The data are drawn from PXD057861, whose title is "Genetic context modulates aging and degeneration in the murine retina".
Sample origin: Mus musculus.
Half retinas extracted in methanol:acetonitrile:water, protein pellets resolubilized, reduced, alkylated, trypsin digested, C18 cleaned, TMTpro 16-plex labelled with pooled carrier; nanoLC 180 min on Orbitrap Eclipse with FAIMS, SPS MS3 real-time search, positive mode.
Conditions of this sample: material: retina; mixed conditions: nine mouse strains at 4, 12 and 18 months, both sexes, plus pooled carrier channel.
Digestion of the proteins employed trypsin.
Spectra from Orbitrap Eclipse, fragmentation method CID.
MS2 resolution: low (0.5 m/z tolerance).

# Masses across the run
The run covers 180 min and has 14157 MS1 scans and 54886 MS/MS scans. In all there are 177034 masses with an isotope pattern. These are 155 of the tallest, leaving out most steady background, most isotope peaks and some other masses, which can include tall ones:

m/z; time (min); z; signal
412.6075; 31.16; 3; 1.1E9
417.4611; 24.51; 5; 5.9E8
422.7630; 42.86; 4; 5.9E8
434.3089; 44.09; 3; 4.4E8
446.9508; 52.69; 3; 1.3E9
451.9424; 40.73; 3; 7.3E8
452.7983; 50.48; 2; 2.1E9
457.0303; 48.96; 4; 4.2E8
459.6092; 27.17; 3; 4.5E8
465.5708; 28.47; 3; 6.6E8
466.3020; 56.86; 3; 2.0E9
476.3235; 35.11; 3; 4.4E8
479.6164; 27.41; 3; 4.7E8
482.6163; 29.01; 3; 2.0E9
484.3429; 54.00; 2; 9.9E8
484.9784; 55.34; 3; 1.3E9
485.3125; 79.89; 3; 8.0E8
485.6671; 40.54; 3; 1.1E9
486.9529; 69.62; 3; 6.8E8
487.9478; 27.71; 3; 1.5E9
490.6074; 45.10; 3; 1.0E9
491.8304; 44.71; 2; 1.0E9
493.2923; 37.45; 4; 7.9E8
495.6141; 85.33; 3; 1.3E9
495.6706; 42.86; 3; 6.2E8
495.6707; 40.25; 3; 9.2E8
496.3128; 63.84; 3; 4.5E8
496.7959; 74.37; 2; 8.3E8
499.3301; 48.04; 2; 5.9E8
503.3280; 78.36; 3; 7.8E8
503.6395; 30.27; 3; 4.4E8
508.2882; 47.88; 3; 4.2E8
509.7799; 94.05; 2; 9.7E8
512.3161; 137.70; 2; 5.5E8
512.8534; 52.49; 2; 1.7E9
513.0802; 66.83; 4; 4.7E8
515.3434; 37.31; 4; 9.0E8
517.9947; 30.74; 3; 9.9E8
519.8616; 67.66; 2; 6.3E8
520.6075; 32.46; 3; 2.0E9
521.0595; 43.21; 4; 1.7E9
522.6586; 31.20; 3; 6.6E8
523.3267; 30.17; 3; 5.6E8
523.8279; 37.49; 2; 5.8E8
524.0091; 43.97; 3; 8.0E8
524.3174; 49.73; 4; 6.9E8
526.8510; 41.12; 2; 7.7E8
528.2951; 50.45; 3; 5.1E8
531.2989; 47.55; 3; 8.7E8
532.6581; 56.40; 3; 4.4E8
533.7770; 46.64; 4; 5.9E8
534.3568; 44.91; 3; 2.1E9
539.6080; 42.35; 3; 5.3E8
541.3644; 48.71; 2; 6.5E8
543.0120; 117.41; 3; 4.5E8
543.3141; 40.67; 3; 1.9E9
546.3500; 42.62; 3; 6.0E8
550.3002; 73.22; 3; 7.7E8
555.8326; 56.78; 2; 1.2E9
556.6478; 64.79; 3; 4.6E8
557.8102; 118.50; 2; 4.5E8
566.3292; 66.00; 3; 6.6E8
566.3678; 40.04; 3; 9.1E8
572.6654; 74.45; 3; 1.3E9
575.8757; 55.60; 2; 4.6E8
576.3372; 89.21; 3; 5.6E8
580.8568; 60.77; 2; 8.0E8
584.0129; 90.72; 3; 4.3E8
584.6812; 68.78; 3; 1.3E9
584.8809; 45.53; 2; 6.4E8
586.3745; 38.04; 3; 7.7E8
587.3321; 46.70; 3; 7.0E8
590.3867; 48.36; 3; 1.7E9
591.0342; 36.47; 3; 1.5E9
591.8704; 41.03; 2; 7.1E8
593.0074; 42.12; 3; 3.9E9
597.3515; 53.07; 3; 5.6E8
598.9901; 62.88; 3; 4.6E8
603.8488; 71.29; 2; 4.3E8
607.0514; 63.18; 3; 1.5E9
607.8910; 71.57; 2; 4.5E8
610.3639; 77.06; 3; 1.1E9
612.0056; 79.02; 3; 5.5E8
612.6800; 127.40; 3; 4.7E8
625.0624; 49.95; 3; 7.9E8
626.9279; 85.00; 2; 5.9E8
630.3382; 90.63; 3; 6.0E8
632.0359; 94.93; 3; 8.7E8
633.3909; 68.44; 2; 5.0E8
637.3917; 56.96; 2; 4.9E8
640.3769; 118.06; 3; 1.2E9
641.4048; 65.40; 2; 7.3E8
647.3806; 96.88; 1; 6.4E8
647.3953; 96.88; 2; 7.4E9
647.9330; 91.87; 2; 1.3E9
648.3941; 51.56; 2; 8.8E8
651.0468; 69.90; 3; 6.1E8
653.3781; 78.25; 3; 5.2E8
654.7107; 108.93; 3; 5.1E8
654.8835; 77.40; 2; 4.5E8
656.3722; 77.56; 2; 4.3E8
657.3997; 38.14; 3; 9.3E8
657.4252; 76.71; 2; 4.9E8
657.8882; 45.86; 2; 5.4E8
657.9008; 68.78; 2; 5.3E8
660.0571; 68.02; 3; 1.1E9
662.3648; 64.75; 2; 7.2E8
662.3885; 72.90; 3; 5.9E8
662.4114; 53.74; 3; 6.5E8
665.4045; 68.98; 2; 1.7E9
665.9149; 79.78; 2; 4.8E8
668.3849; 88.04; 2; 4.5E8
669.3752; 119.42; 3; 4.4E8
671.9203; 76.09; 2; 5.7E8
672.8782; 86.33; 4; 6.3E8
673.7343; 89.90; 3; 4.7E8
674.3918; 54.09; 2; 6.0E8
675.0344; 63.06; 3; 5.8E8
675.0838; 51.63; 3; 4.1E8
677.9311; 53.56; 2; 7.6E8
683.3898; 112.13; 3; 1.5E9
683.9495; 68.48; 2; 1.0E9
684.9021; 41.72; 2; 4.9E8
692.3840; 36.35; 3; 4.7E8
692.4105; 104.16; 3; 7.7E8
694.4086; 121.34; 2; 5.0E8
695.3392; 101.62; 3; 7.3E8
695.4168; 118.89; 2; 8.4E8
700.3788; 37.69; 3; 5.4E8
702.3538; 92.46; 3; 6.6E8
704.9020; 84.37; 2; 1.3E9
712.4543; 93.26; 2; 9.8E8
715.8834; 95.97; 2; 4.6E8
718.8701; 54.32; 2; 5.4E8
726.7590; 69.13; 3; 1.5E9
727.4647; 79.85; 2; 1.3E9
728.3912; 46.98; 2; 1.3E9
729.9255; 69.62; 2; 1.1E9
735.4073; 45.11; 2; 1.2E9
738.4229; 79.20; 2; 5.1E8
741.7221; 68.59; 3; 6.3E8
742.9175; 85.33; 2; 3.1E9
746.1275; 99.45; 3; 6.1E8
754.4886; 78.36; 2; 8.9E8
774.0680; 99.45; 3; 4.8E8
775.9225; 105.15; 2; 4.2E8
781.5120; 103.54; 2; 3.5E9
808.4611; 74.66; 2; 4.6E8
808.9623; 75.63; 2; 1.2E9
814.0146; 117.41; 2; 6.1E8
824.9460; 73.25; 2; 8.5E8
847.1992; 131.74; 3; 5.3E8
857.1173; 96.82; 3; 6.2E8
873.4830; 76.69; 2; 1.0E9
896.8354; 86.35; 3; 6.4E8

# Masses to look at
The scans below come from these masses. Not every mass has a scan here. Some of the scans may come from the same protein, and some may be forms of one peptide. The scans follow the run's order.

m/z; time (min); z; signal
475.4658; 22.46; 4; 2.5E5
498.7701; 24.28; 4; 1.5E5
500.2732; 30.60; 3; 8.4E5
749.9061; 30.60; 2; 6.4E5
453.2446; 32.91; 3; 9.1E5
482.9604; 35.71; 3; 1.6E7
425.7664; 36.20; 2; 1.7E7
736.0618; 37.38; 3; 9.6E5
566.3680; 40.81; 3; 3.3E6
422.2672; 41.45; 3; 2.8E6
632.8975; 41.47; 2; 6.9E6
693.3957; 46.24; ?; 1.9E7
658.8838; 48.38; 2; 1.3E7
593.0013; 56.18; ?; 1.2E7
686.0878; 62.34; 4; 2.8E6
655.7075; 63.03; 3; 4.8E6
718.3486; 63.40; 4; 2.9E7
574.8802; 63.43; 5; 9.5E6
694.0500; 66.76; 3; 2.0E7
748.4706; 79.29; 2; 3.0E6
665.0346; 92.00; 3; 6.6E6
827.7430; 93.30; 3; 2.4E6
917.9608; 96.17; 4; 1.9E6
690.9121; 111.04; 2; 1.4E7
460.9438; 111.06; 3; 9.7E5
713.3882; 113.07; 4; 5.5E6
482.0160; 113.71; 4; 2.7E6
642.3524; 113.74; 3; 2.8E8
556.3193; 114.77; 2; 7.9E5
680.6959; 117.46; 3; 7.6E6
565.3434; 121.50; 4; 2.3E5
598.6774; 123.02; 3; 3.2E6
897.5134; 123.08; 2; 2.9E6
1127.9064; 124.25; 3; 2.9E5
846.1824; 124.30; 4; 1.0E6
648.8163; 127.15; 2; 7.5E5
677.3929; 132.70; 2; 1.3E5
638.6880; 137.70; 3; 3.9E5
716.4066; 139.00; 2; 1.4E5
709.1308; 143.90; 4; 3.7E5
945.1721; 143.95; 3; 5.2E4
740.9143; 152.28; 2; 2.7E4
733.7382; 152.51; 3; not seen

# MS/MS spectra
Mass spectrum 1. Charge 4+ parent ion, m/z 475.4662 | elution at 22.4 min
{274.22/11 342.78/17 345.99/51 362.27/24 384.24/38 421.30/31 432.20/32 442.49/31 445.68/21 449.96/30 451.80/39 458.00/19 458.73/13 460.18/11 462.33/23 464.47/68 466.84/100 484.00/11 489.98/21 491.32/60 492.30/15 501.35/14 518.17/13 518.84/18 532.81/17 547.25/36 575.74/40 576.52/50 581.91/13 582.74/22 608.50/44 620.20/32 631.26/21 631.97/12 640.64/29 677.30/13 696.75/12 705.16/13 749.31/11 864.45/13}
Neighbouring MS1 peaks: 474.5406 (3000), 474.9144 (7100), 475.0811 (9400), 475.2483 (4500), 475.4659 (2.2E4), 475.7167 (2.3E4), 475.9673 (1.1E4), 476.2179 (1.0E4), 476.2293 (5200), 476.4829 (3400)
Peak identities: 432.20 y3 +QER, 547.25 y4 +D, 274.22 y4^2, 342.78 y5^2 +H, 449.96 y7^2 +VD, 518.17 y8^2 +H, 345.99 y8^3, 575.74 y9^2 +D, 384.24 y9^3, 362.27 b1 +(tmtpro)-G, 491.32 b2 +E, 620.20 b3 +E, 749.31 b4 +E, 864.45 b5 +D, 501.35 b6^2 +H, 608.50 b8^2 +VD, 677.30 b9^2 +H, 451.80 b9^3, 631.26 y10-H2O^2, 492.30 b2 isotope
Top hit: (tmtpro)-GEEEDHVDHDQER
P(correct): 99%
From: AP-3 complex subunit delta-1 (Ap3d1, O54774)

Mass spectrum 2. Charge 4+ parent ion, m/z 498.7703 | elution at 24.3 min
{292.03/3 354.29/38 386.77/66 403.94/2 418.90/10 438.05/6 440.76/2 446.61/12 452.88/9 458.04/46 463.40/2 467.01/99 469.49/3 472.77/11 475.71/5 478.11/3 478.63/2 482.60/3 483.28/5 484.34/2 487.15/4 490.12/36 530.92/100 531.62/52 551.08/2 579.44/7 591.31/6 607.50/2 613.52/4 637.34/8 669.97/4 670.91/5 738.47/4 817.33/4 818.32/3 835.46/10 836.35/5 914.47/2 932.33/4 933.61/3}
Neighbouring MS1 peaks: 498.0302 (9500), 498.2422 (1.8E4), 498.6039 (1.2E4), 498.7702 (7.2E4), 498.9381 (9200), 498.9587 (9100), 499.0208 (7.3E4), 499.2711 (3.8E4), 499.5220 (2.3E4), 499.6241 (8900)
Peak identities: 463.40 y3 +C(cam)QR, 637.34 y5 +SS, 738.47 y6 +T, 835.46 y7 +P, 467.01 y8^2 +P, 531.62 y9^2 +E, 438.05 b2^2 +(tmtpro)-HK(tmtpro), 530.92 b4^2 +GE, 579.44 b5^2 +P, 452.88 b7^3 +PT, 836.35 y7 isotope
Top hit: (tmtpro)-HK(tmtpro)GEPPTSSC(cam)QR
P(correct): 99%
From: G patch domain-containing protein 8 (Gpatch8, A2A6A1)

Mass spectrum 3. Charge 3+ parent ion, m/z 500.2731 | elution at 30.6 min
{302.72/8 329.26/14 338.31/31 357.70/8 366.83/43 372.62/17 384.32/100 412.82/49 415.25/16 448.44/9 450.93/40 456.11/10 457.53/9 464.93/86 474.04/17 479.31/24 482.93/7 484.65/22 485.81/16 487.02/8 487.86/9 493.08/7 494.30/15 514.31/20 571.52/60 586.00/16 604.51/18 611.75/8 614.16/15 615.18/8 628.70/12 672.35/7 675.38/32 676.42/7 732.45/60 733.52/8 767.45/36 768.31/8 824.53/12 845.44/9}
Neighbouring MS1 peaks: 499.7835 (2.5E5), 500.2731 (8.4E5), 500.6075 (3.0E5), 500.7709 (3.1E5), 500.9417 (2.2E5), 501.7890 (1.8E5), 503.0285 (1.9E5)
Peak identities: 329.26 y3 +GPR, 514.31 y5 +GQ, 571.52 y6 +G, 767.45 y8 +PV, 384.32 y8^2, 824.53 y9 +G, 412.82 y9^2, 448.44 y10^2 +A, 604.51 b4, 675.38 b5 +A, 732.45 b6 +G, 415.25 b7^2 +P, 464.93 b8^2 +V, 586.00 b11^2 +GGQ, 494.30 precursor-H2O^3, 676.42 b5 isotope, 733.52 b6 isotope, 768.31 y8 isotope
Top hit: (tmtpro)-GQGGAGPVGGQGPR
P(correct): 99%
From: Splicing factor, proline- and glutamine-rich (Sfpq, Q8VIJ6)

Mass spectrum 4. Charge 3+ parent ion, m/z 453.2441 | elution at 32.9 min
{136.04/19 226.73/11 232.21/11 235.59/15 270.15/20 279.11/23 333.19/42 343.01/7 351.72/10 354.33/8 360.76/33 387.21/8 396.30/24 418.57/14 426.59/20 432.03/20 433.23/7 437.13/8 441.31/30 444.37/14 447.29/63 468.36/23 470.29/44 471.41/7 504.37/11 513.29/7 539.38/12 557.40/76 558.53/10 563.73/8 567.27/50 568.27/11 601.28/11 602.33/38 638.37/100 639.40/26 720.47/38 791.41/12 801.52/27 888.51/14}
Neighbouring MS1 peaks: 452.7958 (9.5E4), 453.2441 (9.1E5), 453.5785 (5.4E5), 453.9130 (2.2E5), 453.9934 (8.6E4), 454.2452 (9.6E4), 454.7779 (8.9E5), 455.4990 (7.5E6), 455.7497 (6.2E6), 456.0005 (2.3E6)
Peak identities: 232.21 y2 +GR, 333.19 y3 +T, 470.29 y4 +H, 235.59 y4^2, 557.40 y5 +S, 279.11 y5^2, 720.47 y6 +Y, 360.76 y6^2, 791.41 y7 +A, 396.30 y7^2, 468.36 b1 +(tmtpro)-Y, 567.27 b2 +V, 638.37 b3 +A, 801.52 b4 +Y, 888.51 b5 +S, 513.29 b6^2 +H, 563.73 b7^2 +T, 226.73 y4-H2O^2, 270.15 y5-H2O^2, 351.72 y6-H2O^2, 387.21 y7-H2O^2, 504.37 b6-H2O^2, 539.38 a2, 447.29 precursor-H2O^3, 136.04 imm(Y), 471.41 y4 isotope, 558.53 y5 isotope, 568.27 b2 isotope, 639.40 b3 isotope
Top hit: (tmtpro)-YVAYSHTGR
P(correct): 99%
From: Endoplasmic reticulum-Golgi intermediate compartment protein 1 (Ergic1, Q9DC16)

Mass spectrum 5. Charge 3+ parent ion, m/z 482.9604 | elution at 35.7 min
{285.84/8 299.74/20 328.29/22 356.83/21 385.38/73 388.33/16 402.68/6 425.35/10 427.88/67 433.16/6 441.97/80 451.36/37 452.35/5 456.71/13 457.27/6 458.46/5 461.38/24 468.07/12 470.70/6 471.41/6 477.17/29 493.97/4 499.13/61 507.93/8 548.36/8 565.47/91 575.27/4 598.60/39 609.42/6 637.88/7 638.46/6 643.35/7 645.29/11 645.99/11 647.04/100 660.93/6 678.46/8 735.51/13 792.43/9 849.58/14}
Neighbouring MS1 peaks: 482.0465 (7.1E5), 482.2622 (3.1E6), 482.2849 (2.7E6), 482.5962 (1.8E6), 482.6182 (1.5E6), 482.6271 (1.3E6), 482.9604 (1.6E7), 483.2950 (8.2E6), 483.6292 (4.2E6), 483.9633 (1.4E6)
Peak identities: 451.36 y1 +K(tmtpro), 565.47 y2 +N, 678.46 y3 +L, 735.51 y4 +G, 792.43 y5 +G, 849.58 y6 +G, 425.35 y6^2, 493.97 y7^2 +H, 461.38 b2 +(tmtpro)-GV, 299.74 b3^2 +H, 328.29 b4^2 +G, 356.83 b5^2 +G, 385.38 b6^2 +G, 441.97 b7^2 +L, 499.13 b8^2 +N, 548.36 y2-NH3, 477.17 precursor-H2O^3, 452.35 y1 isotope
Top hit: (tmtpro)-GVHGGGLNK(tmtpro)
P(correct): 99%
From: Profilin-2 (Pfn2, Q9JJV2)

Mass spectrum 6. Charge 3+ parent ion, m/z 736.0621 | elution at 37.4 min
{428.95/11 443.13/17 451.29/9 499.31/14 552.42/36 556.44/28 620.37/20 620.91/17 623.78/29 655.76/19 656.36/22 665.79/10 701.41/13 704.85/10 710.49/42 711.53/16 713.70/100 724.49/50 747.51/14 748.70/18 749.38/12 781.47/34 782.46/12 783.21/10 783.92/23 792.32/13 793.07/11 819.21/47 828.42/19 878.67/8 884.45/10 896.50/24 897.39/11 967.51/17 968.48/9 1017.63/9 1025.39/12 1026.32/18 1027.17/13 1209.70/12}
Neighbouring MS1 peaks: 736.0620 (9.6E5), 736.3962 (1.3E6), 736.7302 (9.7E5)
Peak identities: 451.29 y1 +K(tmtpro), 552.42 y2 +T, 710.49 y4 +SA, 781.47 y5 +A, 896.50 y6 +D, 967.51 y7 +A, 1209.70 y9 +NQ, 747.51 b4, 884.45 b5 +H, 499.31 b6^2 +L, 556.44 b7^2 +N, 620.37 b8^2 +Q, 655.76 b9^2 +A, 713.70 b10^2 +D, 792.32 b12^2 +AS, 819.21 b13-H2O^2, 711.53 y4 isotope, 782.46 y5 isotope, 897.39 y6 isotope, 968.48 y7 isotope
Top hit: (tmtpro)-AQQDHLNQADASATK(tmtpro)
P(correct): 99%
From: Protein Hook homolog 1 (Hook1, Q8BIL5)

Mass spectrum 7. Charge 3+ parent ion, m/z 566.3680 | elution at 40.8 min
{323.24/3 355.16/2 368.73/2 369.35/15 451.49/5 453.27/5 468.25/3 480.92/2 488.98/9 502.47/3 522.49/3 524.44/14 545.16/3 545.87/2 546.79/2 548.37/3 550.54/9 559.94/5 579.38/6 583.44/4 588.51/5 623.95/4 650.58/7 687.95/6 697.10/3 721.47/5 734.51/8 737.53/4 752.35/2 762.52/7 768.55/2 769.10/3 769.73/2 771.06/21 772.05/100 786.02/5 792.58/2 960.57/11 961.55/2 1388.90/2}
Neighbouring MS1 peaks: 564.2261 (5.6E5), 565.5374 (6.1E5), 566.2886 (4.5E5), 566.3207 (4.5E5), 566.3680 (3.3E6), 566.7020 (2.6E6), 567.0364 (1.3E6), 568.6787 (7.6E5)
Peak identities: 522.49 y2 +AK(tmtpro), 579.38 y3 +G, 721.47 y5 +AA, 792.58 y6 +A, 960.57 y8 +PA, 480.92 y8^2, 737.53 b1 +(tmtpro)-K(tmtpro), 369.35 b1^2, 453.27 b3^2 +PA, 488.98 b4^2 +A, 524.44 b5^2 +A, 559.94 b6^2 +A, 588.51 b7^2 +G, 623.95 b8^2 +A, 961.55 y8 isotope
Top hit: (tmtpro)-K(tmtpro)PAAAAGAK(tmtpro)
P(correct): 99%
From: Histone H1.3 (H1-3, P43277) (or a close relative)

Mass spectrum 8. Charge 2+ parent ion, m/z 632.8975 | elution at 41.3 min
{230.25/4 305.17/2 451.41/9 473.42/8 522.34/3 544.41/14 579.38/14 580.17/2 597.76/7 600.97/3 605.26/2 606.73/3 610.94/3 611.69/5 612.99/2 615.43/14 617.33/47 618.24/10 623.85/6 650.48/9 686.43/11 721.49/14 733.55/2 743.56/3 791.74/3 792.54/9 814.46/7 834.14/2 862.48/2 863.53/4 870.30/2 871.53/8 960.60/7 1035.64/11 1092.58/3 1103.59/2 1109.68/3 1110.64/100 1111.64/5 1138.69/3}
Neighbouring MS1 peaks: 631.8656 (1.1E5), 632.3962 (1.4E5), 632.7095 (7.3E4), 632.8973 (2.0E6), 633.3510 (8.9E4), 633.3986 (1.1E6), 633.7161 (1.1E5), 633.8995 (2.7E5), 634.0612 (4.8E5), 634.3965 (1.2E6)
Relative to scan 7, this peptide measures about 432.30 Da lighter. Shared peaks include scan 7's y2, y3, y5 and y6.
Peak identities: 451.41 y1 +K(tmtpro), 522.34 y2 +A, 579.38 y3 +G, 650.48 y4 +A, 721.49 y5 +A, 792.54 y6 +A, 863.53 y7 +A, 473.42 b2 +(tmtpro)-PA, 544.41 b3 +A, 615.43 b4 +A, 686.43 b5 +A, 743.56 b6 +G, 814.46 b7 +A, 623.85 precursor-H2O^2
Top hit: (tmtpro)-PAAAAGAK(tmtpro)
P(correct): 99%
From: Histone H1.3 (H1-3, P43277) (or a close relative)

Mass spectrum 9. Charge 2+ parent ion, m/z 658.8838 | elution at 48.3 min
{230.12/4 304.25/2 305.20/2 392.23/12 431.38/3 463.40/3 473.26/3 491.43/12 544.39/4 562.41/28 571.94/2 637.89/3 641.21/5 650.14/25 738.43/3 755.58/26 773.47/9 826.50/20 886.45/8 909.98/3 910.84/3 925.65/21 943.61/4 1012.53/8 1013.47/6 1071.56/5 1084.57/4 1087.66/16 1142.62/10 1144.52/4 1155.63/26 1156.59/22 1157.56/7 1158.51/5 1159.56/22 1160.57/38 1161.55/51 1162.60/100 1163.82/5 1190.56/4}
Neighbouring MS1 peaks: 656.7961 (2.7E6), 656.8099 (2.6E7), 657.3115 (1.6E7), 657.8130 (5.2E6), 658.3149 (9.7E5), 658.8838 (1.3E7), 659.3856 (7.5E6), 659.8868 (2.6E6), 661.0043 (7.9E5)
Peak identities: 431.38 y4, 755.58 y7 +PNL, 826.50 y8 +A, 925.65 y9 +V, 392.23 b1 +(tmtpro)-S, 491.43 b2 +V, 562.41 b3 +A, 773.47 b5 +PN, 886.45 b6 +L, 943.61 b7 +G, 1071.56 b8 +Q, 1142.62 b9 +A, 738.43 y7-NH3, 473.26 b2-H2O, 650.14 precursor-H2O^2
Top hit: (tmtpro)-SVAPNLGQAR
P(correct): 99%
From: Isoform 2 of C-terminal-binding protein 2 (Ctbp2, P56546-2)

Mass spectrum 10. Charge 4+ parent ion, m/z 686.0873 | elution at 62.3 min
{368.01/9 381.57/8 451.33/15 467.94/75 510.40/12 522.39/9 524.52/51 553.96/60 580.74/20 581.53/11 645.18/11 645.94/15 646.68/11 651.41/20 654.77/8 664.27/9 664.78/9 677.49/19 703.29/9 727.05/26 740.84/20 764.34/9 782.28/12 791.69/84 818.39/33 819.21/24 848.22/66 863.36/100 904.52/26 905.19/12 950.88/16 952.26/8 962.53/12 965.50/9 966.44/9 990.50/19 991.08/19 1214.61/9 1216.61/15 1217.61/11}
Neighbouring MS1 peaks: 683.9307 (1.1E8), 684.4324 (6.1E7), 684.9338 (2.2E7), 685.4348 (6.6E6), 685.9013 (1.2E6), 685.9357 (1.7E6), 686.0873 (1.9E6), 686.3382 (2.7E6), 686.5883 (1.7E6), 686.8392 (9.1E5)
Peak identities: 451.33 y1 +K(tmtpro), 522.39 y2 +A, 764.34 y4 +EL, 553.96 y7^2 +DRA, 646.68 y9^2 +AD, 727.05 y10^2 +C(cam), 791.69 y11^2 +E, 848.22 y12^2 +L, 904.52 y13^2 +L, 990.50 y15^2 +GD, 381.57 b3^2 +(tmtpro)-C(cam)C(cam)H, 467.94 b5^2 +GD, 524.52 b6^2 +L, 580.74 b7^2 +L, 818.39 b11^2, 703.29 b15^3, 740.84 b16^3 +L
Top hit: (tmtpro)-C(cam)C(cam)HGDLLEC(cam)ADDRAELAK(tmtpro)
P(correct): 99%
From: Albumin (Alb, P07724)

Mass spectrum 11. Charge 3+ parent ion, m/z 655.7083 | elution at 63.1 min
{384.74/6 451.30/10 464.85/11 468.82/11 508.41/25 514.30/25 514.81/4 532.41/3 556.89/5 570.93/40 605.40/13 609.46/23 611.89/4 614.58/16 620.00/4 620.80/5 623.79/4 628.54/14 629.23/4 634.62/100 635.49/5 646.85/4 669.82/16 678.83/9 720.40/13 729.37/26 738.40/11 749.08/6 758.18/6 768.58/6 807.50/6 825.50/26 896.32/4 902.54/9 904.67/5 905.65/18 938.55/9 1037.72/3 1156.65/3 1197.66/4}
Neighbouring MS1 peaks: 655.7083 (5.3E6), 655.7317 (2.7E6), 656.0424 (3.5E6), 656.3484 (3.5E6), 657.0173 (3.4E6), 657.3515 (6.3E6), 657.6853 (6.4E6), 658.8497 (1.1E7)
Peak identities: 451.30 y1 +K(tmtpro), 508.41 y2 +G, 609.46 y3 +T, 738.40 y4 +E, 825.50 y5 +S, 938.55 y6 +I, 1037.72 y7 +V, 1197.66 y8 +C(cam), 532.41 b2 +(tmtpro)-LN, 768.58 b4 +HV, 384.74 b4^2, 464.85 b5^2 +C(cam), 570.93 b7^2 +VI, 614.58 b8^2 +S, 678.83 b9^2 +E, 729.37 b10^2 +T, 758.18 b11^2 +G, 807.50 y5-H2O, 605.40 b8-H2O^2, 749.08 b11-H2O^2, 514.30 b6^2 or b2-H2O, 720.40 y4-H2O or b10-H2O^2
Top hit: (tmtpro)-LNHVC(cam)VISETGK(tmtpro)
P(correct): 99%
From: Hypoxanthine-guanine phosphoribosyltransferase (Hprt1, P00493)

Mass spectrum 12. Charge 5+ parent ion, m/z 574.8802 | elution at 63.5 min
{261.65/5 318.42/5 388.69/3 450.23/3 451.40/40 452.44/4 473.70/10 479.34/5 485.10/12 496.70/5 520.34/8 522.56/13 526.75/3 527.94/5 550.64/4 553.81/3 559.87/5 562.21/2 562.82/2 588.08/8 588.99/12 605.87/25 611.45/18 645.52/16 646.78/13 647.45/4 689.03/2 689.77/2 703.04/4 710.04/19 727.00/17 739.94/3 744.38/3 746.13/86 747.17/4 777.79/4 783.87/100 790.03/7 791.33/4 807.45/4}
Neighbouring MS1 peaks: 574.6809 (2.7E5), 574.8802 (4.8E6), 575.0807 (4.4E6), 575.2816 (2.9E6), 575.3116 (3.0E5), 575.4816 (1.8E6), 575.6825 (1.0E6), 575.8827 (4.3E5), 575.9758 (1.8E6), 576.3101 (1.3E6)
Relative to scan 10, this peptide measures about 129.04 Da heavier. Recurring here: scan 10's y1, y9^2, y10^2 and y11^2. Shifted by that mass, divided by the ion's charge: scan 10's b6^2 to 588.99 (b7^2 here), b7^2 to 645.52 (b8^2 here), b15^3 to 746.13 (b16^3 here), b16^3 to 783.87 (b17^3 here).
Peak identities: 451.40 y1 +K(tmtpro), 611.45 y8^2, 646.78 y9^2 +A, 727.00 y10^2 +C(cam), 485.10 y10^3, 791.33 y11^2 +E, 588.99 b7^2, 645.52 b8^2 +L, 710.04 b9^2 +E, 790.03 b10^2 +C(cam), 746.13 b16^3, 783.87 b17^3 +L, 522.56 y2 or y11-NH3^3, 452.44 y1 isotope
Top hit: (tmtpro)-EC(cam)C(cam)HGDLLEC(cam)ADDRAELAK(tmtpro)
P(correct): 99%
From: Albumin (Alb, P07724)

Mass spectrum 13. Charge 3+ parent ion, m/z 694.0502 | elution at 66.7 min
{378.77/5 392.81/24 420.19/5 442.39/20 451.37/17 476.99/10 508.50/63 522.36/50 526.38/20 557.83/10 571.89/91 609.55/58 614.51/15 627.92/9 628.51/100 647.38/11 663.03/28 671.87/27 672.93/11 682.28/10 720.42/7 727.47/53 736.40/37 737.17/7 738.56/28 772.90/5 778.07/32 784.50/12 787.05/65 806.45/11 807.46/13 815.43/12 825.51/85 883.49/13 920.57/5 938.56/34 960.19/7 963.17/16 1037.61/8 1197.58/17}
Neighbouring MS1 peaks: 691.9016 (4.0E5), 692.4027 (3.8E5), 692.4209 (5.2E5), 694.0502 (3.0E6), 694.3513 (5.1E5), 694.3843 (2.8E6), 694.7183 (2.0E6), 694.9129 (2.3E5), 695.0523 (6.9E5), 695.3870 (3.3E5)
Against scan 11, the neutral mass is about 115.03 Da heavier. Shared peaks include that scan's y1, y2, y3, y4, y5, y6, y7 and y8. Moved by the same mass, divided by the ion's charge: scan 11's b2 to 647.38 (b3 here), b4 to 883.49 (b5 here), b4^2 to 442.39 (b5^2 here), b5^2 to 522.36 (b6^2 here), b7^2 to 628.51 (b8^2 here).
Peak identities: 451.37 y1 +K(tmtpro), 508.50 y2 +G, 609.55 y3 +T, 738.56 y4 +E, 825.51 y5 +S, 938.56 y6 +I, 1037.61 y7 +V, 1197.58 y8 +C(cam), 420.19 b1 +(tmtpro)-D, 647.38 b3 +LN, 784.50 b4 +H, 392.81 b4^2, 883.49 b5 +V, 442.39 b5^2, 522.36 b6^2 +C(cam), 571.89 b7^2 +V, 628.51 b8^2 +I, 671.87 b9^2 +S, 736.40 b10^2 +E, 787.05 b11^2 +T, 815.43 b12^2 +G, 720.42 y4-H2O, 807.46 y5-H2O, 920.57 y6-H2O, 663.03 b9-H2O^2, 727.47 b10-H2O^2, 778.07 b11-H2O^2, 806.45 b12-H2O^2
Top hit: (tmtpro)-DLNHVC(cam)VISETGK(tmtpro)
P(correct): 99%
From: Hypoxanthine-guanine phosphoribosyltransferase (Hprt1, P00493)

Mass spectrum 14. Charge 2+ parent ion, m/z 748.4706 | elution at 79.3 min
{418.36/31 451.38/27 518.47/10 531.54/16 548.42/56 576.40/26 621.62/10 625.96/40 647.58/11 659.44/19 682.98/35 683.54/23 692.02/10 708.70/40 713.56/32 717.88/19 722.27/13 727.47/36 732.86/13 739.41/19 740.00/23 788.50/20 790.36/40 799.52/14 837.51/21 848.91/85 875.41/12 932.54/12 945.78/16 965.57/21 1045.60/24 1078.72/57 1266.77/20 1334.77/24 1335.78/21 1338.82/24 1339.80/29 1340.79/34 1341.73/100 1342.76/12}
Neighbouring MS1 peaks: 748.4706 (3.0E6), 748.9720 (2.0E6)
Peak identities: 451.38 y1 +K(tmtpro), 621.62 y3 +GL, 708.70 y4 +S, 837.51 y5 +E, 965.57 y6 +Q, 1078.72 y7 +L, 418.36 b1 +(tmtpro)-I, 531.54 b2 +L, 659.44 b3 +Q, 788.50 b4 +E, 875.41 b5 +S, 932.54 b6 +G, 1045.60 b7 +L, 739.41 precursor-H2O^2
Top hit: (tmtpro)-ILQESGLK(tmtpro)
P(correct): 50%
Other candidates: (tmtpro)-LIQESGLK(tmtpro) 50%
From: Flavin reductase (NADPH) (Blvrb, Q923D2)

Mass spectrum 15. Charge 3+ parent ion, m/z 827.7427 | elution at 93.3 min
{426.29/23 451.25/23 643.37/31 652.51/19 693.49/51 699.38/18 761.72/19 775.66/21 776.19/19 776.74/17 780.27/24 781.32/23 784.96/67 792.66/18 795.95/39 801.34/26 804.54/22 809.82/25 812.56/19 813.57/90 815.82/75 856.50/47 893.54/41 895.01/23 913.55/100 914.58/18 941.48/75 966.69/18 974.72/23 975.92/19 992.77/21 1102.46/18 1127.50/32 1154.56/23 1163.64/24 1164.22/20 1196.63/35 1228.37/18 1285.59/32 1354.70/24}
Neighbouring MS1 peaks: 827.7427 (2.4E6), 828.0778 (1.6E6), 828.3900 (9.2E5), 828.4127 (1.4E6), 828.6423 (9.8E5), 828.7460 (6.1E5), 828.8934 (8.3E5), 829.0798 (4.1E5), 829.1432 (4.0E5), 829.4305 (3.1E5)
Peak identities: 426.29 y3 +NHR, 652.51 y5 +LL, 941.48 y7 +C(cam)E, 1127.50 y8 +W, 1285.59 y10 +GT, 643.37 y10^2, 784.96 y13^2 +PGE, 813.57 y14^2 +G, 895.01 y15^2 +Y, 693.49 b4, 856.50 b5 +Y, 913.55 b6 +G, 1196.63 b9 +PGE, 1354.70 b11 +GT, 804.54 y14-H2O^2, 451.25 a2, 914.58 b6 isotope
Top hit: (tmtpro)-SSLTYGPGEGTWC(cam)ELLNHR
P(correct): 99%
From: Isoform 2 of C-terminal-binding protein 2 (Ctbp2, P56546-2) (or a close relative)

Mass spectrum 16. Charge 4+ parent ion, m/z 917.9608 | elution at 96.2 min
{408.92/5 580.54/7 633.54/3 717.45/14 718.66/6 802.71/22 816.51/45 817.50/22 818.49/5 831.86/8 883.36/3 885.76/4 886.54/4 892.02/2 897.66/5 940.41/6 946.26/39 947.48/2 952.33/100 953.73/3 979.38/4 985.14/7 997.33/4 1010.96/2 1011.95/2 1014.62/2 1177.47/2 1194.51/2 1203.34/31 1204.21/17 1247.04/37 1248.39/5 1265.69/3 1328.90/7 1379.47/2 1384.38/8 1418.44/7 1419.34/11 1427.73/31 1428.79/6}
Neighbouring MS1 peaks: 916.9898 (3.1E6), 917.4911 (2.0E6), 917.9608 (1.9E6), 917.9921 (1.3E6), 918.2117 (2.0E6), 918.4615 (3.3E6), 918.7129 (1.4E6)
Peak identities: 946.26 y16^2, 1203.34 y21^2, 802.71 y21^3, 1247.04 y22^2 +S, 717.45 b4, 816.51 b5 +V, 1014.62 b7 +PT, 817.50 b5 isotope
Top hit: (tmtpro)-LGIEVPTYSPNSSQVYNDIC(cam)ERPVDSTPAR
P(correct): 60%
Other candidates: other 40%
From: Isoform 2 of C-terminal-binding protein 2 (Ctbp2, P56546-2), if the peptide is right

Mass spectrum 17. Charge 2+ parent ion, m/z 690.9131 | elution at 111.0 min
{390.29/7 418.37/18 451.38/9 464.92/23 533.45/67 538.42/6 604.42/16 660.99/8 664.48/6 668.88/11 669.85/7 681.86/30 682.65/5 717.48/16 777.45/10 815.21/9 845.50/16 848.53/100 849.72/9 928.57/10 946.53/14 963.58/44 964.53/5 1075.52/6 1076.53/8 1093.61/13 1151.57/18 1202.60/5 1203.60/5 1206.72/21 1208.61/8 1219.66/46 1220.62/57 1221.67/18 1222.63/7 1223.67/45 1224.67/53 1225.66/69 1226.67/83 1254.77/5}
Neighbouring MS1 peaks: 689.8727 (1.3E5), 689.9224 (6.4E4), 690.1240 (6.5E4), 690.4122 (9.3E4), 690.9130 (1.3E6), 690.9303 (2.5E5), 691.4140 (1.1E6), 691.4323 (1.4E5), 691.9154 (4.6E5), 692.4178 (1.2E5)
Peak identities: 664.48 y5, 777.45 y6 +L, 848.53 y7 +A, 963.58 y8 +D, 418.37 b1 +(tmtpro)-L, 533.45 b2 +D, 604.42 b3 +A, 717.48 b4 +L, 845.50 b5 +Q, 946.53 b6 +T, 1093.61 b7 +F, 1206.72 b8 +I, 928.57 b6-H2O, 1075.52 b7-H2O, 1076.53 b7-NH3, 390.29 a1, 681.86 precursor-H2O^2, 849.72 y7 isotope, 964.53 y8 isotope
Top hit: (tmtpro)-LDALQTFIR
P(correct): 99%
From: Calcium-dependent secretion activator 1 (Cadps, Q80TJ1)

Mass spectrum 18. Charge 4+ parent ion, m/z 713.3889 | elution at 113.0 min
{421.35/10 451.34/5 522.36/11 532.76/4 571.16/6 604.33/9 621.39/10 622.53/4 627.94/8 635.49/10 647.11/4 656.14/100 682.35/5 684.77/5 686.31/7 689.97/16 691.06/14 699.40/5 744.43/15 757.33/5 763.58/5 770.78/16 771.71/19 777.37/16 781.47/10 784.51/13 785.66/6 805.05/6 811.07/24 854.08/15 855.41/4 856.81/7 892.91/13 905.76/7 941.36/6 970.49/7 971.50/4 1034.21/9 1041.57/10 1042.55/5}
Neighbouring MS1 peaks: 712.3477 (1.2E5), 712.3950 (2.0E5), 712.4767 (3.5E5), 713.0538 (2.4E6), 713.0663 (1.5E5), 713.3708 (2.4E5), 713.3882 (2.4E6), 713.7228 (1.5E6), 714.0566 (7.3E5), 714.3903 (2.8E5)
Peak identities: 421.35 y3 +FVR, 522.36 y4 +T, 621.39 y5 +V, 784.51 y6 +Y, 855.41 y7 +A, 970.49 y8 +D, 1041.57 y9 +A, 770.78 y14^2, 682.35 b3 +(tmtpro)-YVD, 781.47 b4 +V, 656.14 b6^2 +PK(tmtpro), 905.76 b11^2, 1034.21 b14^2 +ADA, 604.33 y5-NH3, 622.53 y5 isotope, 785.66 y6 isotope, 971.50 y8 isotope, 1042.55 y9 isotope
Top hit: (tmtpro)-YVDVPK(tmtpro)PGMDVADAYVTFVR
P(correct): 99%
From: Calcium-dependent secretion activator 1 (Cadps, Q80TJ1)

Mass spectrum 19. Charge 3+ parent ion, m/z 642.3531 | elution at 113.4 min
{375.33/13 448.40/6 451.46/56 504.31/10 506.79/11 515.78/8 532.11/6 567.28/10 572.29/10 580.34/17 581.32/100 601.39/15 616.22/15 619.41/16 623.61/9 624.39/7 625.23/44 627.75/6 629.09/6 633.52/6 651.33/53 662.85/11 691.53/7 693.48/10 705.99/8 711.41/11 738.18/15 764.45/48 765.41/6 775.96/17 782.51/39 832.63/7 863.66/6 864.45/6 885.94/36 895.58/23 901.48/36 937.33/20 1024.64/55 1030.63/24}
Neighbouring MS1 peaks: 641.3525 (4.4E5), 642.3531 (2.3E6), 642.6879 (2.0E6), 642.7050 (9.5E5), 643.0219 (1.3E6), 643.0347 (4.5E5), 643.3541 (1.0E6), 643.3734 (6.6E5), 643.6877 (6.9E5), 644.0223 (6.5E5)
Peak identities: 375.33 y3 +ISR, 504.31 y4 +E, 651.33 y5 +F, 764.45 y6 +I, 901.48 y7 +H, 451.46 y7^2, 1030.63 y8 +E, 515.78 y8^2, 619.41 b3 +(tmtpro)-NLS, 782.51 b4 +Y, 895.58 b5 +I, 448.40 b5^2, 1024.64 b6 +E, 581.32 b7^2 +H, 711.41 b9^2 +IF, 775.96 b10^2 +E, 832.63 b11^2 +I, 633.52 y5-H2O, 506.79 y8-H2O^2, 601.39 b3-H2O, 629.09 b8-H2O^2, 572.29 y9^2 or b7-H2O^2
Top hit: (tmtpro)-NLSYIEHIFEISR
P(correct): 99%
From: Astrocytic phosphoprotein PEA-15 (Pea15, Q62048)

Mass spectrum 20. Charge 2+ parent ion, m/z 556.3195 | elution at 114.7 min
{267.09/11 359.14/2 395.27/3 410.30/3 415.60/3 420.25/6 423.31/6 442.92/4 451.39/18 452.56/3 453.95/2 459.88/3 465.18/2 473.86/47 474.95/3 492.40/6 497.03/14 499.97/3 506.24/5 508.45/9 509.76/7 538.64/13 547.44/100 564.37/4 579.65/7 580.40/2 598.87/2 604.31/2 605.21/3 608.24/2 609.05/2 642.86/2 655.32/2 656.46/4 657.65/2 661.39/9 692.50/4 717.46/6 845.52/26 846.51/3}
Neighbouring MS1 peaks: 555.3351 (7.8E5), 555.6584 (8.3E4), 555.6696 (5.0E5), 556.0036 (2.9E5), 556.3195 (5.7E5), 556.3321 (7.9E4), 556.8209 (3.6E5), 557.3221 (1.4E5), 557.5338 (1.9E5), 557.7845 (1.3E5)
Relative to scan 17, the neutral mass is about 269.19 Da lighter. The peaks in common include that scan's b3, b4 and b5. Shifted by that mass: that scan's y5 to 395.27 (y3 here), y6 to 508.45 (y4 here).
Peak identities: 267.09 y2 +TF, 395.27 y3 +Q, 508.45 y4 +L, 604.31 b3 +(tmtpro)-LDA, 717.46 b4 +L, 845.52 b5 +Q, 547.44 precursor-H2O^2, 846.51 b5 isotope
Top hit: (tmtpro)-LDALQTF
P(correct): 95%
From: Calcium-dependent secretion activator 1 (Cadps, Q80TJ1)

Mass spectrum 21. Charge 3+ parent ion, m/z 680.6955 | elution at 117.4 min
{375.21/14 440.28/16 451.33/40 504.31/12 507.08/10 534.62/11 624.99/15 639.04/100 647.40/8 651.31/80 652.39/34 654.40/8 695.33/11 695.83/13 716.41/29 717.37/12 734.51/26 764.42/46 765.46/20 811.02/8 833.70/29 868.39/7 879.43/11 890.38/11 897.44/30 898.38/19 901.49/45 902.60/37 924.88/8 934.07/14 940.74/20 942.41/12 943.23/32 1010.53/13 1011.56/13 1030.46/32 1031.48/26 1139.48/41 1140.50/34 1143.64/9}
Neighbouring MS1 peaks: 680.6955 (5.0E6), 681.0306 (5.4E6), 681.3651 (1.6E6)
Relative to scan 19, the neutral mass is about 115.03 Da heavier. Shared peaks include scan 19's y3, y4, y5, y6, y7, y7^2 and y8. Shifted by that mass, divided by the ion's charge: that scan's b3 to 734.51 (b4 here), b4 to 897.44 (b5 here), b5 to 1010.53 (b6 here), b6 to 1139.48 (b7 here), b7^2 to 639.04 (b8^2 here).
Peak identities: 375.21 y3 +ISR, 504.31 y4 +E, 651.31 y5 +F, 764.42 y6 +I, 901.49 y7 +H, 451.33 y7^2, 1030.46 y8 +E, 1143.64 y9 +I, 811.02 y13^2, 647.40 b3 +(tmtpro)-DNL, 734.51 b4 +S, 897.44 b5 +Y, 1010.53 b6 +I, 1139.48 b7 +E, 639.04 b8^2 +H, 695.83 b9^2 +I, 833.70 b11^2 +FE, 890.38 b12^2 +I, 716.41 b4-H2O, 879.43 b5-H2O, 652.39 y5 isotope, 765.46 y6 isotope, 898.38 b5 isotope, 1031.48 y8 isotope, 1140.50 b7 isotope
Top hit: (tmtpro)-DNLSYIEHIFEISR
P(correct): 99%
From: Astrocytic phosphoprotein PEA-15 (Pea15, Q62048)

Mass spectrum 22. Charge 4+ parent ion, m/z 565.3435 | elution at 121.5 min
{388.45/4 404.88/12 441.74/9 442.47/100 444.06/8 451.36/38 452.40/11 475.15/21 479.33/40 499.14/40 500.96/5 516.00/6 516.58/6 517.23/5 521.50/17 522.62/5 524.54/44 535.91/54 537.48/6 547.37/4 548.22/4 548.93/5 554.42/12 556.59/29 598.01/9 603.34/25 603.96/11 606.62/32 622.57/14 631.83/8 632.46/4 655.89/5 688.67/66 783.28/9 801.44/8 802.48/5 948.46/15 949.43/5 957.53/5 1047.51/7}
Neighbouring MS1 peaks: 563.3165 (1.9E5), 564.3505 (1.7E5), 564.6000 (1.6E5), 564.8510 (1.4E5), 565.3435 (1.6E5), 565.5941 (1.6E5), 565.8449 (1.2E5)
Peak identities: 451.36 y1 +K(tmtpro), 442.47 y2^2 +K(tmtpro), 499.14 y3^2 +L, 606.62 y5^2 +SQ, 404.88 y5^3, 655.89 y6^2 +V, 603.34 y9^3 +WYF, 801.44 b3 +(tmtpro)-FWY, 948.46 b4 +F, 1047.51 b5 +V, 524.54 b5^2, 631.83 b7^2 +SQ, 688.67 b8^2 +L, 452.40 y1 isotope, 802.48 b3 isotope, 949.43 b4 isotope
Top hit: (tmtpro)-FWYFVSQLK(tmtpro)K(tmtpro)
P(correct): 99%
From: Large ribosomal subunit protein eL20 (Rpl18a, P62717)

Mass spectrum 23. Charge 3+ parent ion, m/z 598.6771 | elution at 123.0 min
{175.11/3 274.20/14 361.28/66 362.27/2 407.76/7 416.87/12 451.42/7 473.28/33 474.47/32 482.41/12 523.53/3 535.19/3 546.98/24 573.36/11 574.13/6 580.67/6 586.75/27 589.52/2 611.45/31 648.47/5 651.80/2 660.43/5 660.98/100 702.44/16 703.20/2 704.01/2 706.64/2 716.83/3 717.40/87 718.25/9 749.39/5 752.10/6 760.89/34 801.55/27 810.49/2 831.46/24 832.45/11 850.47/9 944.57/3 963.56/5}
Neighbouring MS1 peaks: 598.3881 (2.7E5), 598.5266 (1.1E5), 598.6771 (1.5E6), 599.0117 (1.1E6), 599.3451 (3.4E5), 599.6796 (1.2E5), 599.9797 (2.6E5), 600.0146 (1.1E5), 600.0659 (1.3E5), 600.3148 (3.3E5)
Peak identities: 175.11 y1 +R, 274.20 y2 +V, 361.28 y3 +S, 573.36 y5 +VL, 702.44 y6 +E, 831.46 y7 +E, 944.57 y8 +L, 523.53 y9^2 +T, 535.19 b2 +(tmtpro)-TE, 648.47 b3 +L, 749.39 b4 +T, 850.47 b5 +T, 963.56 b6 +L, 482.41 b6^2, 546.98 b7^2 +E, 611.45 b8^2 +E, 660.98 b9^2 +V, 717.40 b10^2 +L, 760.89 b11^2 +S, 810.49 b12^2 +V, 752.10 b11-H2O^2, 801.55 b12-H2O^2, 362.27 y3 isotope
Top hit: (tmtpro)-TELTTLEEVLSVR
P(correct): 99%
From: Protein tweety homolog 1 (Ttyh1, Q9D3A9)

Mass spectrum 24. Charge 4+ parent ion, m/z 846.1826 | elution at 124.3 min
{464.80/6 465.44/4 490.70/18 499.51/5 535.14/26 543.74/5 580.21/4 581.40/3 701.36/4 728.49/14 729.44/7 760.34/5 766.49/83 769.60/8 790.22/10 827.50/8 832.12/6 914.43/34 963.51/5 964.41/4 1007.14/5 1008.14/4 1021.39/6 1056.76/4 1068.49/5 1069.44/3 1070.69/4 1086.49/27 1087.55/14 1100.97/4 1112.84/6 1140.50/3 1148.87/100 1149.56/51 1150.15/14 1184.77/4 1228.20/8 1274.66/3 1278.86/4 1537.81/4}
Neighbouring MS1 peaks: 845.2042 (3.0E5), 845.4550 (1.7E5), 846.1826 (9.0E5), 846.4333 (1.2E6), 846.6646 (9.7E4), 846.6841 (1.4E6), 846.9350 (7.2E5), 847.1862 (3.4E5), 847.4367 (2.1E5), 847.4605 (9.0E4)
Peak identities: 1021.39 y9, 914.43 y16^2, 963.51 y17^2 +V, 1007.14 y18^2 +S, 1148.87 y20^2 +PW, 766.49 y20^3, 728.49 b3 +(tmtpro)-EFF, 827.50 b4 +V, 1086.49 b7 +TSA, 1112.84 b17^2, 1140.50 y10-H2O, 1068.49 b7-H2O, 1537.81 b11-H2O, 729.44 b3 isotope, 1069.44 b7-H2O isotope, 1087.55 b7 isotope
Top hit: (tmtpro)-EFFVTSAPWSVIDQQAIHPELN(deam)GATYR
P(correct): 85%
Other candidates: other 15%
From: Isoform 2 of C-terminal-binding protein 2 (Ctbp2, P56546-2) (or a close relative)

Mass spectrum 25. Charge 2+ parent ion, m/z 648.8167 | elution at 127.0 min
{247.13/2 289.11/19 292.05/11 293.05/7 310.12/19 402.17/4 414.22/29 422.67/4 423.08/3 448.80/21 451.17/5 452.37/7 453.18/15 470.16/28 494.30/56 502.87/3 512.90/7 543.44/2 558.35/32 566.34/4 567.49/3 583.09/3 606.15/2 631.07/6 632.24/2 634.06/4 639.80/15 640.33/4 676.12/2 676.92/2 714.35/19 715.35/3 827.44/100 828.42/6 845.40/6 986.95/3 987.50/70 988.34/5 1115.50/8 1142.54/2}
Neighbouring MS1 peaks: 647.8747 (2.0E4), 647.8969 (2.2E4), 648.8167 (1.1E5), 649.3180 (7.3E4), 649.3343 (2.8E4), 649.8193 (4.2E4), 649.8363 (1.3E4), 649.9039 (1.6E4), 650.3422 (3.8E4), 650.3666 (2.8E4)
Peak identities: 310.12 y2 +QY, 470.16 y3 +C(cam), 845.40 y6 +DFL, 452.37 b1 +(tmtpro)-F, 714.35 b3 +DF, 827.44 b4 +L, 987.50 b5 +C(cam), 1115.50 b6 +Q, 292.05 y2-H2O, 453.18 y3-NH3, 639.80 precursor-H2O^2, 715.35 b3 isotope, 828.42 b4 isotope, 988.34 b5 isotope
Top hit: (tmtpro)-FDFLC(cam)QY
P(correct): 99%
From: Obg-like ATPase 1 (Ola1, Q9CZ30)

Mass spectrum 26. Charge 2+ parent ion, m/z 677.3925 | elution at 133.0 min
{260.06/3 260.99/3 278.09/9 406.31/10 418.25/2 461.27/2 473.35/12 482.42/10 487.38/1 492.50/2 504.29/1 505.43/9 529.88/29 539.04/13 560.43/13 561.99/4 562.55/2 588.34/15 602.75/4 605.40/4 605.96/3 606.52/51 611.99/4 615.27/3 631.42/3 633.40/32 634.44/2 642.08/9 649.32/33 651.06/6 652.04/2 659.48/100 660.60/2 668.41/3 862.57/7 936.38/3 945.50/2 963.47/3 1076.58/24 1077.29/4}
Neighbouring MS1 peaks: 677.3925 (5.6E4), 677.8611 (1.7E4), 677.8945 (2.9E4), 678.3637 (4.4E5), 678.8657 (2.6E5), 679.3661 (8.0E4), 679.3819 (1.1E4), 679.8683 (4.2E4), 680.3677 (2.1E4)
Peak identities: 278.09 y2 +QM, 605.40 y5 +LTI, 936.38 y8 +PAY, 418.25 b1 +(tmtpro)-L, 862.57 b5, 963.47 b6 +T, 1076.58 b7 +I, 260.06 y2-H2O, 260.99 y2-NH3, 588.34 y5-NH3, 945.50 b6-H2O, 487.38 a2, 668.41 precursor-H2O^2
Top hit: (tmtpro)-LPAYLTIQM
P(correct): 85%
Other candidates: other 15%
From: Ubiquitin carboxyl-terminal hydrolase 14 (Usp14, Q9JMA1)

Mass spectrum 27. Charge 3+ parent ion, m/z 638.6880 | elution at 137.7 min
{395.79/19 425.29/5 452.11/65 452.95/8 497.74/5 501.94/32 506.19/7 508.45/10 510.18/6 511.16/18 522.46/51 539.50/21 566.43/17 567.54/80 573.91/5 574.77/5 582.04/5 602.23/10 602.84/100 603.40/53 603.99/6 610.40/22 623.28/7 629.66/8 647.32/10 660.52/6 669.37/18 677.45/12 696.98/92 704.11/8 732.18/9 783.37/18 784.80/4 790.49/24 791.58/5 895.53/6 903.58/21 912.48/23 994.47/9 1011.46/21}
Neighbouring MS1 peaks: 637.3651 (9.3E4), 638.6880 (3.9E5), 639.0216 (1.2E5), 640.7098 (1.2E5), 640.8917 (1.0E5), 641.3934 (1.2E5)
Peak identities: 425.29 y3 +SYR, 522.46 y4 +P, 669.37 y5 +F, 783.37 y6 +N, 912.48 y7 +E, 1011.46 y8 +V, 506.19 y8^2, 677.45 b3 +(tmtpro)-LMQ, 790.49 b4 +L, 395.79 b4^2, 903.58 b5 +I, 501.94 b6^2 +V, 566.43 b7^2 +E, 623.28 b8^2 +N, 696.98 b9^2 +F, 994.47 y8-NH3, 610.40 y10-H2O^2, 791.58 b4 isotope
Top hit: (tmtpro)-LMQLIVENFPSYR
P(correct): 99%
From: Queuosine 5'-phosphate N-glycosylase/hydrolase (QNG1, G3X8U3)

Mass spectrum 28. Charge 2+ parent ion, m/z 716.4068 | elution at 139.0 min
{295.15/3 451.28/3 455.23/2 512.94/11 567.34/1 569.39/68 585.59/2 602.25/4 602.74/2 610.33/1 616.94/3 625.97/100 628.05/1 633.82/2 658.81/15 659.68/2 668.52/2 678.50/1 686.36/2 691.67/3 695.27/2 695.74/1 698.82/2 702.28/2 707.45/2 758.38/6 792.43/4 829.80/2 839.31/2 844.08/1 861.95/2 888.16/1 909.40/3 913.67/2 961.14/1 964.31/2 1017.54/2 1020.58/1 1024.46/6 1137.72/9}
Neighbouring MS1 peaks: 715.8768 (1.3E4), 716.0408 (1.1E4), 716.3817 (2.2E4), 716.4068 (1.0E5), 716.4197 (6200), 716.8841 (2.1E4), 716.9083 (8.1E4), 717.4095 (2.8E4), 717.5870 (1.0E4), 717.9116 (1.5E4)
Peak identities: 295.15 y2 +LY, 909.40 b5, 1024.46 b6 +D, 1137.72 b7 +L
Top hit: (tmtpro)-VYTLQDLLY
P(correct): 85%
Other candidates: other 15%
From: Isoform 2 of C-terminal-binding protein 2 (Ctbp2, P56546-2) (or a close relative)

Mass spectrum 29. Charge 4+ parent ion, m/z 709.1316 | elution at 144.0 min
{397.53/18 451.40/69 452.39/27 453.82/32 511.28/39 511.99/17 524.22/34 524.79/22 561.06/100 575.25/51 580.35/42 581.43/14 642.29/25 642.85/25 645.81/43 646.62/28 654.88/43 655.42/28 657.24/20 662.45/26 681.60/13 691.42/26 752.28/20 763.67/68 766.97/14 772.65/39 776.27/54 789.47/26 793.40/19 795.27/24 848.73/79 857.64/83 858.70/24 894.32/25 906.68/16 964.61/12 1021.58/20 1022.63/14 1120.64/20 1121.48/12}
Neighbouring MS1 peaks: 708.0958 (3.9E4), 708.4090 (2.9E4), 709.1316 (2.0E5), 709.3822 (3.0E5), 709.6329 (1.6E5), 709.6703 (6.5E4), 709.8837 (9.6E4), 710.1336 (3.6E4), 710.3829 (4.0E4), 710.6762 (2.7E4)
Peak identities: 451.40 y1 +K(tmtpro), 580.35 y2 +E, 654.88 y8^2, 776.27 y10^2 +EL, 857.64 y11^2 +Y, 964.61 y13^2 +DV, 662.45 b3 +(tmtpro)-FPL, 793.40 b4 +M, 397.53 b4^2, 906.68 b5 +L, 1021.58 b6 +D, 1120.64 b7 +V, 763.67 b10^2 +YEL, 894.32 b12^2 +C(cam)T, 691.42 y3-NH3, 766.97 y10-H2O^2, 581.43 y2 isotope, 1022.63 b6 isotope, 1121.48 b7 isotope
Top hit: (tmtpro)-FPLMLDVYELC(cam)TPELQEK(tmtpro)
P(correct): 99%
From: Ubiquitin carboxyl-terminal hydrolase 14 (Usp14, Q9JMA1)

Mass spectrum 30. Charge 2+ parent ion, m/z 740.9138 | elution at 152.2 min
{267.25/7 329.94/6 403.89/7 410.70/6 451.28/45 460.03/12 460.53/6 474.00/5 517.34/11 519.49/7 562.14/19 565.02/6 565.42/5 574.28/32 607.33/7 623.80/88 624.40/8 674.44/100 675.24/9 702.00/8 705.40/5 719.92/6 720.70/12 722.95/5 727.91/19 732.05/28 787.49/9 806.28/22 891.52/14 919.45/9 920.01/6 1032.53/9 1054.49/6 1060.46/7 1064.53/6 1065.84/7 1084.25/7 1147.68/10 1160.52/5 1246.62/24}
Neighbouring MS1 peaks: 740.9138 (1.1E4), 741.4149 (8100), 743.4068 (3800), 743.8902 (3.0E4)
Peak identities: 562.14 y5, 675.24 y6 +I, 705.40 b3 +(tmtpro)-TLW, 806.28 b4 +T, 919.45 b5 +I, 1032.53 b6 +L, 1147.68 b7 +D, 1246.62 b8 +V, 891.52 a5, 732.05 precursor-H2O^2
Top hit: (tmtpro)-TLWTILDVTD
P(correct): 99%
From: Phosphoglycerate mutase 2 (Pgam2, O70250)

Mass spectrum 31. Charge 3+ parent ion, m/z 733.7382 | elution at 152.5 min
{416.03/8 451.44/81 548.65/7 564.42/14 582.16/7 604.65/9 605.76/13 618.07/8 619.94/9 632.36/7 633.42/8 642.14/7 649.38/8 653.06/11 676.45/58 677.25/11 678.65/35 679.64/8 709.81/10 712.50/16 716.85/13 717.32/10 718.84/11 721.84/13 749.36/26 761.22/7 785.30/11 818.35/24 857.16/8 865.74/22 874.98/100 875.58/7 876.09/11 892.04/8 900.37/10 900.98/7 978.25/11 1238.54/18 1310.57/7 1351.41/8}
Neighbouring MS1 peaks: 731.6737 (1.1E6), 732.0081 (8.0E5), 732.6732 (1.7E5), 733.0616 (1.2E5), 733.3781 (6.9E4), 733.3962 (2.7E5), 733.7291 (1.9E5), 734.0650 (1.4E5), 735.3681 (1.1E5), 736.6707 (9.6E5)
Peak identities: 451.44 y1 +K(tmtpro), 564.42 y2 +L, 678.65 y3 +N, 900.37 y13^2, 1238.54 b11, 619.94 b11^2, 676.45 b12^2 +L, 761.22 b14^2 +VA, 818.35 b15^2 +N, 874.98 b16^2 +L, 716.85 b13-H2O^2 or y10-H2O^2, 749.36 b7 or y4, 679.64 y3 isotope
Top hit: NLATAYDNFVELVANLK(tmtpro)
P(correct): 90%
From: Programmed cell death 6-interacting protein (Pdcd6ip, Q9WU78)

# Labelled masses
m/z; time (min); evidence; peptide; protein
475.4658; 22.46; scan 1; (tmtpro)-GEEEDHVDHDQER; Ap3d1
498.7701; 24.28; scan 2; (tmtpro)-HK(tmtpro)GEPPTSSC(cam)QR; Gpatch8
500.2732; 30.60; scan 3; (tmtpro)-GQGGAGPVGGQGPR; Sfpq
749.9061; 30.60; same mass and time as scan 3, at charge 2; (tmtpro)-GQGGAGPVGGQGPR; Sfpq
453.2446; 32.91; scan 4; (tmtpro)-YVAYSHTGR; Ergic1
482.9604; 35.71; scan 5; (tmtpro)-GVHGGGLNK(tmtpro); Pfn2
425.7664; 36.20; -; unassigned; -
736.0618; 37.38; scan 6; (tmtpro)-AQQDHLNQADASATK(tmtpro); Hook1
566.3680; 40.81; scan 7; (tmtpro)-K(tmtpro)PAAAAGAK(tmtpro); H1-3 (or a close relative)
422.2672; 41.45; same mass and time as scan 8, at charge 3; (tmtpro)-PAAAAGAK(tmtpro); H1-3 (or a close relative)
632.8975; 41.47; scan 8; (tmtpro)-PAAAAGAK(tmtpro); H1-3 (or a close relative)
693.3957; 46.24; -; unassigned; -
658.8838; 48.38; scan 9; (tmtpro)-SVAPNLGQAR; Ctbp2
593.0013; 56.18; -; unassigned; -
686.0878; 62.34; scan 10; (tmtpro)-C(cam)C(cam)HGDLLEC(cam)ADDRAELAK(tmtpro); Alb
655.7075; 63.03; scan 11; (tmtpro)-LNHVC(cam)VISETGK(tmtpro); Hprt1
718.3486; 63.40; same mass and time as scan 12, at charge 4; (tmtpro)-EC(cam)C(cam)HGDLLEC(cam)ADDRAELAK(tmtpro); Alb
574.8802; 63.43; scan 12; (tmtpro)-EC(cam)C(cam)HGDLLEC(cam)ADDRAELAK(tmtpro); Alb
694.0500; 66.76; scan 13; (tmtpro)-DLNHVC(cam)VISETGK(tmtpro); Hprt1
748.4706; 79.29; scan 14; (tmtpro)-ILQESGLK(tmtpro) (I or L uncertain); Blvrb
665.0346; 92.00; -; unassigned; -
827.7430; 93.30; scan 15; (tmtpro)-SSLTYGPGEGTWC(cam)ELLNHR; Ctbp2 (or a close relative)
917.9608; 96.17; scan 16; (tmtpro)-LGIEVPTYSPNSSQVYNDIC(cam)ERPVDSTPAR (uncertain); Ctbp2, if the peptide is right
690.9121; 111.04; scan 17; (tmtpro)-LDALQTFIR; Cadps
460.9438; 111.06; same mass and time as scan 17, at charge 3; (tmtpro)-LDALQTFIR; Cadps
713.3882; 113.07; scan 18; (tmtpro)-YVDVPK(tmtpro)PGMDVADAYVTFVR; Cadps
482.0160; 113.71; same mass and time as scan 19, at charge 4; (tmtpro)-NLSYIEHIFEISR; Pea15
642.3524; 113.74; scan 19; (tmtpro)-NLSYIEHIFEISR; Pea15
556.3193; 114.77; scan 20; (tmtpro)-LDALQTF; Cadps
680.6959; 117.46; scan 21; (tmtpro)-DNLSYIEHIFEISR; Pea15
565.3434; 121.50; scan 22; (tmtpro)-FWYFVSQLK(tmtpro)K(tmtpro); Rpl18a
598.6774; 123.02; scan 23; (tmtpro)-TELTTLEEVLSVR; Ttyh1
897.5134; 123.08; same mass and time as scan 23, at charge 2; (tmtpro)-TELTTLEEVLSVR; Ttyh1
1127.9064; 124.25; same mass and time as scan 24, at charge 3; (tmtpro)-EFFVTSAPWSVIDQQAIHPELN(deam)GATYR; Ctbp2 (or a close relative)
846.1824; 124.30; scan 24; (tmtpro)-EFFVTSAPWSVIDQQAIHPELN(deam)GATYR; Ctbp2 (or a close relative)
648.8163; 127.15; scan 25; (tmtpro)-FDFLC(cam)QY; Ola1
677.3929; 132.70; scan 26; (tmtpro)-LPAYLTIQM; Usp14
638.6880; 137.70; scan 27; (tmtpro)-LMQLIVENFPSYR; QNG1
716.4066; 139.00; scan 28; (tmtpro)-VYTLQDLLY; Ctbp2 (or a close relative)
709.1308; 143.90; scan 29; (tmtpro)-FPLMLDVYELC(cam)TPELQEK(tmtpro); Usp14
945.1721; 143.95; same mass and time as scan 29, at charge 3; (tmtpro)-FPLMLDVYELC(cam)TPELQEK(tmtpro); Usp14
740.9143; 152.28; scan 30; (tmtpro)-TLWTILDVTD; Pgam2
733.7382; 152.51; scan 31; NLATAYDNFVELVANLK(tmtpro); Pdcd6ip

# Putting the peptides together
- Scans 7 and 8: 2 peptides of Histone H1.3 (H1-3, P43277). These scans cover residues 161-169 of its 221 residues. Each could also come from a close relative.
- Scans 9, 15, 24 and 28: 4 peptides of Isoform 2 of C-terminal-binding protein 2 (Ctbp2, P56546-2). These scans cover residues 36-54, 325-334, 769-777 and 903-929 of its 988 residues. 3 of the peptides could also come from a close relative. Scan 16 may belong here too.
- Scans 10 and 12: 2 peptides of Albumin (Alb, P07724). These scans cover residues 268-286 of its 608 residues.
- Scans 11 and 13: 2 peptides of Hypoxanthine-guanine phosphoribosyltransferase (Hprt1, P00493). These scans cover residues 201-213 of its 218 residues.
- Scans 17, 18 and 20: 3 peptides of Calcium-dependent secretion activator 1 (Cadps, Q80TJ1). These scans cover residues 1073-1081 and 1221-1240 of its 1355 residues.
- Scans 19 and 21: 2 peptides of Astrocytic phosphoprotein PEA-15 (Pea15, Q62048). These scans cover residues 58-71 of its 130 residues.
- Scans 26 and 29: 2 peptides of Ubiquitin carboxyl-terminal hydrolase 14 (Usp14, Q9JMA1). These scans cover residues 320-328 and 349-366 of its 493 residues.